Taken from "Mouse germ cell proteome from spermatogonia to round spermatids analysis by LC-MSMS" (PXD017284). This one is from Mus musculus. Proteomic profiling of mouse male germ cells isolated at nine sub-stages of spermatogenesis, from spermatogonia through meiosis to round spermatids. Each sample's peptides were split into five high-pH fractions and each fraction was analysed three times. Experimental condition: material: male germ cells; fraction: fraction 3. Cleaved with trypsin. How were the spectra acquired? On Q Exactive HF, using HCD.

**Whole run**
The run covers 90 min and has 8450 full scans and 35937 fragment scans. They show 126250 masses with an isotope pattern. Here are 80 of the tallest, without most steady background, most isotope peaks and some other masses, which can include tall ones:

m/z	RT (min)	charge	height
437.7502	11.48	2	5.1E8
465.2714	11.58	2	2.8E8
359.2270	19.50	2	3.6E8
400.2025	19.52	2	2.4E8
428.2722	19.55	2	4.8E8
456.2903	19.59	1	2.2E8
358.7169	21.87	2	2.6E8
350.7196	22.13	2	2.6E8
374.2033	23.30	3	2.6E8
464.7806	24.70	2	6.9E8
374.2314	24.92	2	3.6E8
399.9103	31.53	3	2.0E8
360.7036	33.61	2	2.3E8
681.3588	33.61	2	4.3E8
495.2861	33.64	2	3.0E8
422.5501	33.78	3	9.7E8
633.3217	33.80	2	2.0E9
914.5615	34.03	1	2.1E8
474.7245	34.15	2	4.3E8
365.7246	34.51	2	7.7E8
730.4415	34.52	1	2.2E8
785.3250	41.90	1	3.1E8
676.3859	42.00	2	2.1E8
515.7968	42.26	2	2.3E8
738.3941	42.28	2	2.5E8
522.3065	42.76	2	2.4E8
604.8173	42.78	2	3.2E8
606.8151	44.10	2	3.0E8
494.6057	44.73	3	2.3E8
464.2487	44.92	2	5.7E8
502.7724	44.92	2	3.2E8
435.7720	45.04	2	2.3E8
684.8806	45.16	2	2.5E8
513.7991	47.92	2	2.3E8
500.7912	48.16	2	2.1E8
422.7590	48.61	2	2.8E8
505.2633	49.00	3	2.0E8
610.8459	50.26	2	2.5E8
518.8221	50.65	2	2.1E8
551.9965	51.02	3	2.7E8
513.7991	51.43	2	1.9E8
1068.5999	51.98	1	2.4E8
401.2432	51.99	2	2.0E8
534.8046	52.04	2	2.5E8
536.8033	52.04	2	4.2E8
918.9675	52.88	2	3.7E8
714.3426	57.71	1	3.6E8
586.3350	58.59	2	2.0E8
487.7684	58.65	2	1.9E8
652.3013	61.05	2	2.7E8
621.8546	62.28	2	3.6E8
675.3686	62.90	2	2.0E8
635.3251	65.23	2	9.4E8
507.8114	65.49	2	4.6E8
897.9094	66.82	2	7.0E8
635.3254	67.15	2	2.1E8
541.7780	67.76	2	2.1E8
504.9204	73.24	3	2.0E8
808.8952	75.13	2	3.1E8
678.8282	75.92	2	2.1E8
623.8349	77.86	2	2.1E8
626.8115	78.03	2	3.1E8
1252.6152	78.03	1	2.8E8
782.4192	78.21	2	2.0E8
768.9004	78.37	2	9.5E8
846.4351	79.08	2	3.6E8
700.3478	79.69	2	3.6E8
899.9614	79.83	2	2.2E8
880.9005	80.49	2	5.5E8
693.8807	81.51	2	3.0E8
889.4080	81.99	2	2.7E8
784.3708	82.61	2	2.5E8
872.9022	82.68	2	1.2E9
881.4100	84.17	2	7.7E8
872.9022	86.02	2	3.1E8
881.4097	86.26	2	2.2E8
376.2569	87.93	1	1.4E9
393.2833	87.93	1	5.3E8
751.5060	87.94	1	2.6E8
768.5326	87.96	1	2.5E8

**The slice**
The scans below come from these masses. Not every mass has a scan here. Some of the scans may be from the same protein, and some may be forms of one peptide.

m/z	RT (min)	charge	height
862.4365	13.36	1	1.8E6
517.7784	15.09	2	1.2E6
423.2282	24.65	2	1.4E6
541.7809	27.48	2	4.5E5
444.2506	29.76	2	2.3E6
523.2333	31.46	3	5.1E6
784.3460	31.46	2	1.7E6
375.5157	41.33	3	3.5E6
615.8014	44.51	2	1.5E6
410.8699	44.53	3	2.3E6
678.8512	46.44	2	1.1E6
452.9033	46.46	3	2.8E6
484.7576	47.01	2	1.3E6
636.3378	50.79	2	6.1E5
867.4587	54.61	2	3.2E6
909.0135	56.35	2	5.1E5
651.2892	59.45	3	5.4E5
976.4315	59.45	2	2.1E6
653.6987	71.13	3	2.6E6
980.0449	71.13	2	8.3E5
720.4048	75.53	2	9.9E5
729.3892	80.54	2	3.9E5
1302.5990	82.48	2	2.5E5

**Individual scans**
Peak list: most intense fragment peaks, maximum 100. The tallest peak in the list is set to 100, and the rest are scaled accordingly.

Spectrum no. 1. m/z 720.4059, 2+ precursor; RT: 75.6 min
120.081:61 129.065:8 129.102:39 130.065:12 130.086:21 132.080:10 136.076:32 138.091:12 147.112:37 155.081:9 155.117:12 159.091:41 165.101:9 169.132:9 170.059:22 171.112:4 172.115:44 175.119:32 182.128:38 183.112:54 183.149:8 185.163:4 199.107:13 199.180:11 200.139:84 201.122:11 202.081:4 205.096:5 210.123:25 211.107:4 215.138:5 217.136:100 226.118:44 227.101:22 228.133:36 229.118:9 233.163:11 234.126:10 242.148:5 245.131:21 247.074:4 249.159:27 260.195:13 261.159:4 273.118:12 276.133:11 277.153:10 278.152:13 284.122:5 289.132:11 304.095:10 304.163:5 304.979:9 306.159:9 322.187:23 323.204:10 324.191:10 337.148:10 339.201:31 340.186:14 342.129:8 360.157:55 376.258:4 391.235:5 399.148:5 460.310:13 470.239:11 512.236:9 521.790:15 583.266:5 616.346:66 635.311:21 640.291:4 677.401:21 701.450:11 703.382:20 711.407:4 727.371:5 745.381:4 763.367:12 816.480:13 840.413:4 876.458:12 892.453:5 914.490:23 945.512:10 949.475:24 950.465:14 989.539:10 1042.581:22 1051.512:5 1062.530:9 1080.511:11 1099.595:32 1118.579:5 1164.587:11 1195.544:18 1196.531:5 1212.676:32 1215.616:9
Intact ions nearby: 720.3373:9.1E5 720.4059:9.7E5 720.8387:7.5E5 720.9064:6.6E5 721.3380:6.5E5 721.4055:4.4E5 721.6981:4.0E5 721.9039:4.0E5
Peak identities: 147.112 y1, 260.195 y2, 460.310 y4, 701.450 y6, 816.480 y7, 945.512 y8, 1042.581 y9, 521.790 y9²⁺, 1099.595 y10, 1212.676 y11, 228.133 b2, 129.102 y1-H2O, 130.086 y1-NH3, 210.123 b2-H2O, 211.107 b2-NH3, 323.204 b3-H2O, 324.191 b3-NH3, 200.139 a2, 711.407 precursor-H2O²⁺, 284.122 internal GPE, 342.129 internal PED, 399.148 internal GPED, 583.266 internal PEDLQ
Assignment: QVLGPEDLQSIIK
ID confidence: secure
Likely also present: MLDMGFEPQIMK, charge 2, m/z 720.34; its peaks: 245.131 b2, 278.152 y2, 360.157 b3, 391.235 y3, 616.346 y5, 892.453 y7, 949.475 y8, 1080.511 y9, 1195.544 y10

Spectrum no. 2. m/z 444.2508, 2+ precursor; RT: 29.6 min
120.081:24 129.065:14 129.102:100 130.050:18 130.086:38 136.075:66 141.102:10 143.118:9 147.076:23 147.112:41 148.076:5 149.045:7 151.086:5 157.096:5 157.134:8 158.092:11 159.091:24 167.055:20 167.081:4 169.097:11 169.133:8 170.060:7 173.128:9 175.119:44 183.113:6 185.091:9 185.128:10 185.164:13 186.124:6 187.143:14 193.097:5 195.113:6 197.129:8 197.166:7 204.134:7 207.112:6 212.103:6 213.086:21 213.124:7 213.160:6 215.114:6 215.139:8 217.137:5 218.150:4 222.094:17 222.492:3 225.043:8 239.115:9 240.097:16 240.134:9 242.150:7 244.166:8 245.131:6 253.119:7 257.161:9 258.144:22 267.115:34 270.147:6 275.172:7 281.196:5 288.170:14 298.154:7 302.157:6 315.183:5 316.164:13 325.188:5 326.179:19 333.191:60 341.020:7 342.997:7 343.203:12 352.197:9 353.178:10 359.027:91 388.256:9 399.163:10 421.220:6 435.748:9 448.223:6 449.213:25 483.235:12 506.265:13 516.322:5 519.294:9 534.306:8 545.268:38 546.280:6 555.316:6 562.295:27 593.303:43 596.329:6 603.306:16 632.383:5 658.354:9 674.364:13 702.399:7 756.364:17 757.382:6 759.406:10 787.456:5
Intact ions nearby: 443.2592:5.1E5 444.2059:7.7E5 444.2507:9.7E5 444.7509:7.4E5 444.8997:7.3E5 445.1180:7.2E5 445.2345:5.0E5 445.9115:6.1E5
Peak identities: 147.112 y1, 333.191 y2, 448.223 y3, 545.268 y4, 658.354 y5, 759.406 y6, 555.316 b5, 129.102 y1-H2O, 130.086 y1-NH3, 315.183 y2-H2O, 316.164 y2-NH3, 213.124 b2-NH3, 159.091 imm. W
Assignment: KTLPDWK
ID confidence: secure

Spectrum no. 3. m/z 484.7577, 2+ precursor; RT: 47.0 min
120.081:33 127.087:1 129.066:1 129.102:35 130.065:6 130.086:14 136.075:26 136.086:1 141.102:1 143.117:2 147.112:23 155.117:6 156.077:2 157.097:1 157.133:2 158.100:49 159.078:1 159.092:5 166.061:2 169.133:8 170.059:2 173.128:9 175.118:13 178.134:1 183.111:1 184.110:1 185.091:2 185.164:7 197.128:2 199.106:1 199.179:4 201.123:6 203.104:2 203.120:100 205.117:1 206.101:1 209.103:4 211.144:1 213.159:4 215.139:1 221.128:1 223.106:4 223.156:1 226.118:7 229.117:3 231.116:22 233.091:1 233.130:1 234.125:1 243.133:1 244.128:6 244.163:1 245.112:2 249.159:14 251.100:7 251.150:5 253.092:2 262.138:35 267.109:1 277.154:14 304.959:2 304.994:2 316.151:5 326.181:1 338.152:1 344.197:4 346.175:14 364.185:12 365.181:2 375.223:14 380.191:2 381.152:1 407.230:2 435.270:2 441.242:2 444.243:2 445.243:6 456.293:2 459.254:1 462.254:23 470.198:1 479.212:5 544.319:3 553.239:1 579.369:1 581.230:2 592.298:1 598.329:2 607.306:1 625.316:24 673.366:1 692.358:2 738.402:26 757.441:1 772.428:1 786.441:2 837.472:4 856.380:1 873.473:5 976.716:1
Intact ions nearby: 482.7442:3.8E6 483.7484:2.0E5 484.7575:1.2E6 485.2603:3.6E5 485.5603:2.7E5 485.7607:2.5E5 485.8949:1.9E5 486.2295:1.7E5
Peak identities: 147.112 y1, 262.138 y2, 375.223 y3, 462.254 y4, 625.316 y5, 738.402 y6, 837.472 y7, 231.116 b2, 344.197 b3, 129.102 y1-H2O, 130.086 y1-NH3, 244.128 y2-H2O, 245.112 y2-NH3, 444.243 y4-H2O, 607.306 y5-H2O, 203.120 a2, 173.128 internal SI-CO, 183.111 internal SI-H2O, 185.164 internal VI-CO, 201.123 internal SI, 213.159 internal VI, 223.106 internal YS-CO, 229.117 internal ID, 233.091 internal YS-H2O, 249.159 internal IY-CO, 251.100 internal YS, 277.154 internal IY, 316.151 internal SID, 346.175 internal IYS-H2O, 364.185 internal IYS, 479.212 internal YSID, 136.075 imm. Y
Assignment: MVIYSIDK
ID confidence: secure

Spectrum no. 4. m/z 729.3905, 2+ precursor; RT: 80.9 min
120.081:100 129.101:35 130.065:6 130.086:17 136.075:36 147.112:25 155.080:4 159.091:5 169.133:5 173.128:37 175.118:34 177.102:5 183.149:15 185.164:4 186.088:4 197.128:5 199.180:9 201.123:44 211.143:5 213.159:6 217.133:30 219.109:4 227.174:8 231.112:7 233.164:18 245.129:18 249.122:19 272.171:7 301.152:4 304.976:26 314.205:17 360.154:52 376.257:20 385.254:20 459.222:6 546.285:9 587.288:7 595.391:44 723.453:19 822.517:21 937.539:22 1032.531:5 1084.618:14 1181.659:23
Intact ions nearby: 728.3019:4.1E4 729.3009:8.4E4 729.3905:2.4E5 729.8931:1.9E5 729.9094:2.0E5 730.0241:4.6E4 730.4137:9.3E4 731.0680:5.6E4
Peak identities: 175.118 y1, 385.254 y3, 595.391 y5, 723.453 y6, 822.517 y7, 937.539 y8, 1084.618 y9, 1181.659 y10, 249.122 a2, 360.154 internal PFD, 459.222 internal PFDV, 120.081 imm. F
Assignment: EFPFDVQPIPLR
ID confidence: secure

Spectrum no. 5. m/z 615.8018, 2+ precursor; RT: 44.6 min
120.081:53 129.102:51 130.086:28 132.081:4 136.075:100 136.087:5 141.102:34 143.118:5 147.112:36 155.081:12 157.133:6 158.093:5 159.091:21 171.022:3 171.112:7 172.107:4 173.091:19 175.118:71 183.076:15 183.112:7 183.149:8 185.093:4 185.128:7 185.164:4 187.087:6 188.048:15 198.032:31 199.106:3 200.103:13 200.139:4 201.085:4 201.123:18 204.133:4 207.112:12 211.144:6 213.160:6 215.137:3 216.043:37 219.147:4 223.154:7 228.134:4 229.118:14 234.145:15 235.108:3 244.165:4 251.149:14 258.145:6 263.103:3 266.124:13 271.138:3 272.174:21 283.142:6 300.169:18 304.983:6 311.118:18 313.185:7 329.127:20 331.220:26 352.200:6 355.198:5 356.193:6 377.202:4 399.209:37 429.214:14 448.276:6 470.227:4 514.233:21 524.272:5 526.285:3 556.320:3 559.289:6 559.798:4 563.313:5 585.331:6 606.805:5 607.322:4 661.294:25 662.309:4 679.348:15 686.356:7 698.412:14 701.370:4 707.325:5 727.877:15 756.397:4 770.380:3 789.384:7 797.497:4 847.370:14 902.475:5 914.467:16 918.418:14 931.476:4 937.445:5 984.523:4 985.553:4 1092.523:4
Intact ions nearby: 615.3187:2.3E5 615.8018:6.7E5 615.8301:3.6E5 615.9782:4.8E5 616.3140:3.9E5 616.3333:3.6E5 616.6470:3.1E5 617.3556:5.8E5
Peak identities: 175.118 y1, 399.209 y3, 514.233 y4, 918.418 y7, 185.128 b2, 313.185 b3, 158.093 y1-NH3, 157.133 a2, 271.138 internal AQA, 120.081 imm. F, 159.091 imm. W
Assignment: LAQAWFN[Deamidated]SHR
ID confidence: secure

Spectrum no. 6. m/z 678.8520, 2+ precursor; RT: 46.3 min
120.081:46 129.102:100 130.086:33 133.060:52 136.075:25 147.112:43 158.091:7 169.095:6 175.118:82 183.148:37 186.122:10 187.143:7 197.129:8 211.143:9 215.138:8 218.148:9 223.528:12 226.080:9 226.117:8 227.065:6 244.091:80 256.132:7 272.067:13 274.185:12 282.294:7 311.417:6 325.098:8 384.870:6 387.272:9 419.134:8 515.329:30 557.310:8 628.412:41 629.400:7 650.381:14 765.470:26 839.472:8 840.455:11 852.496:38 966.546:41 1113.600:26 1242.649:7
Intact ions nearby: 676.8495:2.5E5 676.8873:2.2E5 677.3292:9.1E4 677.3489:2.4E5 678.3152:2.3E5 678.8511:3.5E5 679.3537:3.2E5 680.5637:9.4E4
Peak identities: 175.118 y1, 274.185 y2, 387.272 y3, 515.329 y4, 628.412 y5, 765.470 y6, 852.496 y7, 966.546 y8, 1113.600 y9, 557.310 y9²⁺, 244.091 b2, 158.091 y1-NH3, 226.080 b2-H2O, 227.065 b2-NH3, 120.081 imm. F
Assignment: DQFNSHIQLVR
ID confidence: secure

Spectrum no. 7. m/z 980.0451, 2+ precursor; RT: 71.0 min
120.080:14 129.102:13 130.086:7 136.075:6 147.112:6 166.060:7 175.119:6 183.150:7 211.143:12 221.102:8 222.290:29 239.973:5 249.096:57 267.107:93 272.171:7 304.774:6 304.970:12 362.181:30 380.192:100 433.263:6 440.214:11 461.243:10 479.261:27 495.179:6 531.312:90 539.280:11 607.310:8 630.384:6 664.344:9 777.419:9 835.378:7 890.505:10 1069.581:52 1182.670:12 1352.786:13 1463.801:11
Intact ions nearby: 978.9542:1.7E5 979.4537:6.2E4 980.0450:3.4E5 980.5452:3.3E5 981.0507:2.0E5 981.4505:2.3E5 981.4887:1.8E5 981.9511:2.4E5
Peak identities: 147.112 y1, 531.312 y5, 630.384 y6, 1069.581 y10, 1182.670 y11, 1352.786 y13, 267.107 b2, 380.192 b3, 479.261 b4, 607.310 b5, 664.344 b6, 777.419 b7, 890.505 b8, 129.102 y1-H2O, 130.086 y1-NH3, 1463.801 y14-NH3, 249.096 b2-H2O, 362.181 b3-H2O, 461.243 b4-H2O, 183.150 internal LP-CO, 211.143 internal LP, 440.214 internal PDVQ, 539.280 internal PDVQV
Assignment: EHLVQGLLPDVQVPTSVK
ID confidence: secure

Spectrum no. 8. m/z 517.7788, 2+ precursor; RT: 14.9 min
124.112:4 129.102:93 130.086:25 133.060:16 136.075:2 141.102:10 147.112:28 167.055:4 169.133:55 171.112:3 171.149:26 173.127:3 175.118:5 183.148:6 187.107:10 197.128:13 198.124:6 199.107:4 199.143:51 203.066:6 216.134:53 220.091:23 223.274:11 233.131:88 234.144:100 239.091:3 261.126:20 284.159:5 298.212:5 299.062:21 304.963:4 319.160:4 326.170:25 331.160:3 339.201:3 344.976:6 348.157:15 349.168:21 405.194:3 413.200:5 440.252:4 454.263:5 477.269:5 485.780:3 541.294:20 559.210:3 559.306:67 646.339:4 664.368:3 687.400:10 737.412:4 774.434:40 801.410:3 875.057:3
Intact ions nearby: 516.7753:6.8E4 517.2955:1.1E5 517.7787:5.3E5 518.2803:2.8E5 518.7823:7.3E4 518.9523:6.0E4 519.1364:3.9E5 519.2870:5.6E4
Peak identities: 147.112 y1, 234.144 y2, 349.168 y3, 559.306 y5, 687.400 y6, 774.434 y7, 261.126 b2, 348.157 b3, 801.410 b7, 129.102 y1-H2O, 130.086 y1-NH3, 216.134 y2-H2O, 331.160 y3-H2O, 541.294 y5-H2O, 197.128 b2-CH4SO, 284.159 b3-CH4SO, 737.412 b7-CH4SO, 233.131 a2, 485.780 precursor-CH4SO²⁺, 203.066 internal DS, 326.170 internal PID, 413.200 internal PIDS, 454.263 internal KPID
Assignment: M[Oxidation]ISKPIDSK
ID confidence: secure

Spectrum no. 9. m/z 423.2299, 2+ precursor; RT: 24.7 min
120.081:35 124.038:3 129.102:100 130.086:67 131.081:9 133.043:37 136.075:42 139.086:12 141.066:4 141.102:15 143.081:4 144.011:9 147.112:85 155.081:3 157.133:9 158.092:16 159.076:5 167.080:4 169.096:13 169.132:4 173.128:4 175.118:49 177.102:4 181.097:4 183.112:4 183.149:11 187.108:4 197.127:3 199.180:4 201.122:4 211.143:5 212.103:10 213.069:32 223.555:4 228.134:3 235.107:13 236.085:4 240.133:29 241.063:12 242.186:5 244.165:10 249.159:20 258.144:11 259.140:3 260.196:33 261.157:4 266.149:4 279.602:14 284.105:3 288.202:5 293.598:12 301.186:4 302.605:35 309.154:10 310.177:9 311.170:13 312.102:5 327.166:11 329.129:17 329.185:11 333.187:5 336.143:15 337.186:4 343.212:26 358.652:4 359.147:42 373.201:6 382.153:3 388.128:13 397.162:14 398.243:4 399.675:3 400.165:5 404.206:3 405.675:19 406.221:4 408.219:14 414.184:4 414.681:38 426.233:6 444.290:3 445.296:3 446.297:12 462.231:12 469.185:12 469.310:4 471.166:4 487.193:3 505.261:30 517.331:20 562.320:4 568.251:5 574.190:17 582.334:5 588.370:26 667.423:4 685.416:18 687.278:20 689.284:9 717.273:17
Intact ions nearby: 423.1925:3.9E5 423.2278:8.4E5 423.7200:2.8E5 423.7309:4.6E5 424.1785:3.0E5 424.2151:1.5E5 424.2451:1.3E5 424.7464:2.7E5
Peak identities: 147.112 y1, 260.196 y2, 446.297 y4, 517.331 y5, 588.370 y6, 685.416 y7, 343.212 y7²⁺, 329.129 b3, 400.165 b4, 487.193 b5, 129.102 y1-H2O, 130.086 y1-NH3, 242.186 y2-H2O, 667.423 y7-H2O, 382.153 b4-H2O, 469.185 b5-H2O, 568.251 b6-H2O, 133.043 a1, 240.133 internal PAA, 258.144 internal ASV, 327.166 internal PAAS, 426.233 internal PAASV
Assignment: C[Carbamidomethyl]PAASVLK
ID confidence: secure

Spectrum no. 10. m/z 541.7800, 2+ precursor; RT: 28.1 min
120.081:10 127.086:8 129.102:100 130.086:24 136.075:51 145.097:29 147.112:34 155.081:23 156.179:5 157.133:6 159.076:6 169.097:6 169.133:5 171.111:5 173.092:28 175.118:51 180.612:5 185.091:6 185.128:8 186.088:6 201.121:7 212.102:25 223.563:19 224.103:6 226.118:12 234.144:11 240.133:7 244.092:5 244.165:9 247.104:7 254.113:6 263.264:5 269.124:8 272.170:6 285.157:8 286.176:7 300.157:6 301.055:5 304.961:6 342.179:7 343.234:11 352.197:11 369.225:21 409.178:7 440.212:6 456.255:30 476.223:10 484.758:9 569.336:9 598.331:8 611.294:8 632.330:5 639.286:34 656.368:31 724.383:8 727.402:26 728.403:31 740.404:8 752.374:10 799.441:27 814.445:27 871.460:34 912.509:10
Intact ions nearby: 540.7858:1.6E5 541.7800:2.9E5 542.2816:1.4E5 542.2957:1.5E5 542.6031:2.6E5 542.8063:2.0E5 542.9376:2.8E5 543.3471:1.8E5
Peak identities: 175.118 y1, 272.170 y2, 369.225 y3, 456.255 y4, 569.336 y5, 656.368 y6, 727.402 y7, 814.445 y8, 871.460 y9, 484.758 y10²⁺, 212.102 b3, 269.124 b4, 352.197 y3-NH3, 409.178 b6-H2O
Assignment: GGPGSASLSPPR
ID confidence: secure

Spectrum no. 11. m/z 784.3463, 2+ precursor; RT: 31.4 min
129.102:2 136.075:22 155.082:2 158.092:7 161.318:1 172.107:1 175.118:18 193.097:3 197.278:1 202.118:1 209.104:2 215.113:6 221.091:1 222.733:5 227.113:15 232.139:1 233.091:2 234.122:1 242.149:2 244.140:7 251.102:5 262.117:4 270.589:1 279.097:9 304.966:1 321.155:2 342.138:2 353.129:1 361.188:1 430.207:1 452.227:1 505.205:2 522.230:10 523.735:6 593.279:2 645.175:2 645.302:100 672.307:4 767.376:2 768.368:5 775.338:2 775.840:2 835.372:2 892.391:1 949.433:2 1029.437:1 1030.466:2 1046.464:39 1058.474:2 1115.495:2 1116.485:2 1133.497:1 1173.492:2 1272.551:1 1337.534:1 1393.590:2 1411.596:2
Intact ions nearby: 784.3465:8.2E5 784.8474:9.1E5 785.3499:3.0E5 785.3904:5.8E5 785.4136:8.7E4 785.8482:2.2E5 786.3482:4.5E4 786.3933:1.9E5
Peak identities: 175.118 y1, 232.139 y2, 452.227 y4, 672.307 y6, 835.372 y7, 892.391 y8, 1046.464 y10, 523.735 y10²⁺, 645.302 y12²⁺, 279.097 b2, 522.230 b4, 1173.492 b11, 1393.590 b13, 158.092 y1-NH3, 215.113 y2-NH3, 1029.437 y10-NH3, 593.279 y11-NH3²⁺, 505.205 b4-NH3, 251.102 a2, 775.338 precursor-H2O²⁺, 775.840 precursor-NH3²⁺, 155.082 internal PG, 193.097 internal GY-CO, 221.091 internal GY, 244.140 internal SR, 136.075 imm. Y
Assignment: YDSRPGGYGYGYGR
ID confidence: secure

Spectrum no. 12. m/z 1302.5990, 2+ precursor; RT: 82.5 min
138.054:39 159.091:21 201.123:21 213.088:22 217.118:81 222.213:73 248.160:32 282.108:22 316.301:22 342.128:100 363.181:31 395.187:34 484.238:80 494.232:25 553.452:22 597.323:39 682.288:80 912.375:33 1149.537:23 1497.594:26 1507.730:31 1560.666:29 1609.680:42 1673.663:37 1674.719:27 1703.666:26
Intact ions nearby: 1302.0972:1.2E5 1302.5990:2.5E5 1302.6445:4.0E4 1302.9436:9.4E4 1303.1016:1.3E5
Peak identities: 248.160 y2, 363.181 y3, 494.232 y4, 682.288 y6, 912.375 y8
Assignment: YGLPDSLAILSEM[Oxidation]GEVTEGMMDTK with an M+1 precursor
ID confidence: uncertain

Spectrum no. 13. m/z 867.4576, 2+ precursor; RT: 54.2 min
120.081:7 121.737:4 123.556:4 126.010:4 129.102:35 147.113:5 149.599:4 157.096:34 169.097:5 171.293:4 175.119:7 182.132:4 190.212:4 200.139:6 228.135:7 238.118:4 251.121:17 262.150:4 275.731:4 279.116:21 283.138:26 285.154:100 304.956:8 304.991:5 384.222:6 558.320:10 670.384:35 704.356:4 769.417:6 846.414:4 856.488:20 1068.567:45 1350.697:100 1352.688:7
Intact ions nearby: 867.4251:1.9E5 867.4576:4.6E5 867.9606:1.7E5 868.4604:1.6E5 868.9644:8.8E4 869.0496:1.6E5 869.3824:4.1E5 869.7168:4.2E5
Peak identities: 175.119 y1, 670.384 y6, 856.488 y8, 1068.567 y10, 1350.697 y13, 157.096 b2, 285.154 b3, 384.222 b4, 129.102 a2, 169.097 internal PA, 200.139 internal VQ-CO, 228.135 internal VQ, 283.138 internal PAN
Assignment: GVQVPANPDSVPTPSLR
ID confidence: probable

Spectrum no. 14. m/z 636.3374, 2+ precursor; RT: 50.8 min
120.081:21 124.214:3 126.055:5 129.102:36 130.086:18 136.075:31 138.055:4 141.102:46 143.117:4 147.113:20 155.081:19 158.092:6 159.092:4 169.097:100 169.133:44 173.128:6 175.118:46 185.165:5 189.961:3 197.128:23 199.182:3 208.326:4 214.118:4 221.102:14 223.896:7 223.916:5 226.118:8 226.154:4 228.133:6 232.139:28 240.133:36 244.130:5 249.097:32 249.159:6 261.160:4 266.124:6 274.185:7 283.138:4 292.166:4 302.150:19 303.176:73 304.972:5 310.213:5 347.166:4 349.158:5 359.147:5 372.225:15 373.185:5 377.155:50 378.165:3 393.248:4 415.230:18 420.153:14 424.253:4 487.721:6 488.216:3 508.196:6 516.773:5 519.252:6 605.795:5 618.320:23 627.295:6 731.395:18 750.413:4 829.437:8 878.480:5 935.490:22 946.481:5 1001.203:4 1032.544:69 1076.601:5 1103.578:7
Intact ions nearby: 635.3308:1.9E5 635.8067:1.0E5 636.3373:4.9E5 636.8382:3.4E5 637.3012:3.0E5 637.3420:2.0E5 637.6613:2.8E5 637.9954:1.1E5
Peak identities: 175.118 y1, 303.176 y2, 519.252 y4, 618.320 y5, 731.395 y6, 935.490 y8, 1032.544 y9, 516.773 y9²⁺, 1103.578 y10, 169.097 b2, 240.133 b3, 158.092 y1-NH3, 141.102 a2, 155.081 internal PG, 226.118 internal APG, 261.160 internal FL, 302.150 internal PGF, 373.185 internal APGF, 415.230 internal PGFL, 120.081 imm. F
Assignment: PAAPGFLVTDQR
ID confidence: secure

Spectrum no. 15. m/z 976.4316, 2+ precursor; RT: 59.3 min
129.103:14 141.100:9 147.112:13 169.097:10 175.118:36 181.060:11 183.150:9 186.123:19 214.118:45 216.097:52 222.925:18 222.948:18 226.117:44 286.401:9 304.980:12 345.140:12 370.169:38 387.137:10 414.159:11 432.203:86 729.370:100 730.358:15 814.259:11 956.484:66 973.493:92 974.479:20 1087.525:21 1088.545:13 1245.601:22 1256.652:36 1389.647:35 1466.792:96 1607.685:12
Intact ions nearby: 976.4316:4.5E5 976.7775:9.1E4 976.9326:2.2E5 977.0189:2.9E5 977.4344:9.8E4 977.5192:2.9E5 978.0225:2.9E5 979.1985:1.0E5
Peak identities: 175.118 y1, 432.203 y3, 729.370 y6, 973.493 y8, 1087.525 y9, 1245.601 y11, 1389.647 y13, 216.097 b2, 345.140 b3, 414.159 b4-H2O, 370.169 internal SANP
Assignment: SQESMGSSANPFPSLPC[Carbamidomethyl]R
ID confidence: secure

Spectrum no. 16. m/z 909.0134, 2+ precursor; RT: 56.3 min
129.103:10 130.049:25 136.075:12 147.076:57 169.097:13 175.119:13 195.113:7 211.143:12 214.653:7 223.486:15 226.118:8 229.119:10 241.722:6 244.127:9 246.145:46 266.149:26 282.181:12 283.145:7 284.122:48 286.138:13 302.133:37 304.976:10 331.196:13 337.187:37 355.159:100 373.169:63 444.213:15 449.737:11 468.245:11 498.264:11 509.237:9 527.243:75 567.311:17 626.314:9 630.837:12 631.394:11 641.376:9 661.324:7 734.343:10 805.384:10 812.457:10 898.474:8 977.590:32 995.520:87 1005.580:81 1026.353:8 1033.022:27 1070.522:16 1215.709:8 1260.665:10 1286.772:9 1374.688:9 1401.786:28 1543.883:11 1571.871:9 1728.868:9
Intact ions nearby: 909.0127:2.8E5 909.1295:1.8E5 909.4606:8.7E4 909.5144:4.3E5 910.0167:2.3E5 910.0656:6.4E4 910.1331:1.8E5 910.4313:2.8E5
Peak identities: 147.076 y1, 246.145 y2, 812.457 y8, 641.376 b6, 1005.580 b10, 1215.709 b12, 1286.772 b13, 1401.786 b14, 1571.871 b16, 130.049 y1-NH3, 229.119 y2-NH3, 468.245 b5-NH3, 977.590 a10, 266.149 internal PAP, 282.181 internal PLA, 286.138 internal N[Deamidated]AV, 567.311 internal PLAN[Deamidated]AV
Assignment: ATLAQRPAPVPLAN[Deamidated]AVVQ
ID confidence: probable

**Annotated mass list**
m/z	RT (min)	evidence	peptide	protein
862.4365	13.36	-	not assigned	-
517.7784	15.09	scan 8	M[Oxidation]ISKPIDSK	Smchd1
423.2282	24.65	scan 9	C[Carbamidomethyl]PAASVLK	Rnf214
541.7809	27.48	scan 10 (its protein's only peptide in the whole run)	GGPGSASLSPPR	Rnpc3 (rests on one peptide)
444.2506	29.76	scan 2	KTLPDWK	Smchd1
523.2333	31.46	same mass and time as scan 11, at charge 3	YDSRPGGYGYGYGR	Rbm3
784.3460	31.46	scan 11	YDSRPGGYGYGYGR	Rbm3
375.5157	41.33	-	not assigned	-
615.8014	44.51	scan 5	LAQAWFN[Deamidated]SHR	Ccdc47
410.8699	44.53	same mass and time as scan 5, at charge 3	LAQAWFN[Deamidated]SHR	Ccdc47
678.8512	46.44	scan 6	DQFNSHIQLVR	Rnf214
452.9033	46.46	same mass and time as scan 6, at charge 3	DQFNSHIQLVR	Rnf214
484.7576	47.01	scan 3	MVIYSIDK	Ccdc47
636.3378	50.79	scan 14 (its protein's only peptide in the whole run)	PAAPGFLVTDQR	Dlgap5 (rests on one peptide)
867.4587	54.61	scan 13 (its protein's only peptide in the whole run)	GVQVPANPDSVPTPSLR	Jade3 (rests on one peptide)
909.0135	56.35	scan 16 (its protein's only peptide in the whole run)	ATLAQRPAPVPLAN[Deamidated]AVVQ	Myg1 (rests on one peptide)
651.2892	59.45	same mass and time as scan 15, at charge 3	SQESMGSSANPFPSLPC[Carbamidomethyl]R	Synj1
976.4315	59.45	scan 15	SQESMGSSANPFPSLPC[Carbamidomethyl]R	Synj1
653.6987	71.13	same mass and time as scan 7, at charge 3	EHLVQGLLPDVQVPTSVK	Smchd1
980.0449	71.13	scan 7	EHLVQGLLPDVQVPTSVK	Smchd1
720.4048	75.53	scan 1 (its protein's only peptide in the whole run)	QVLGPEDLQSIIK	Cep70 (rests on one peptide)
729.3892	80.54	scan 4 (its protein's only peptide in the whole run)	EFPFDVQPIPLR	Aida (rests on one peptide)
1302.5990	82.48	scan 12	YGLPDSLAILSEM[Oxidation]GEVTEGMMDTK with an M+1 precursor (uncertain)	Ccdc47, if the peptide is right

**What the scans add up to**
- Scans 2, 7 and 8: 3 peptides of Structural maintenance of chromosomes flexible hinge domain-containing protein 1 (Smchd1, Q6P5D8). These scans cover residues 252-260, 1103-1120 and 1783-1789 of its 2007 residues.
- Scans 3 and 5: 2 peptides of PAT complex subunit CCDC47 (Ccdc47, Q9D024). These scans cover residues 163-172 and 385-392 of its 483 residues. Scan 12 may belong here too.
- Scans 6 and 9: 2 peptides of RING finger protein 214 (Rnf214, Q8BFU3). These scans cover residues 154-161 and 413-423 of its 668 residues.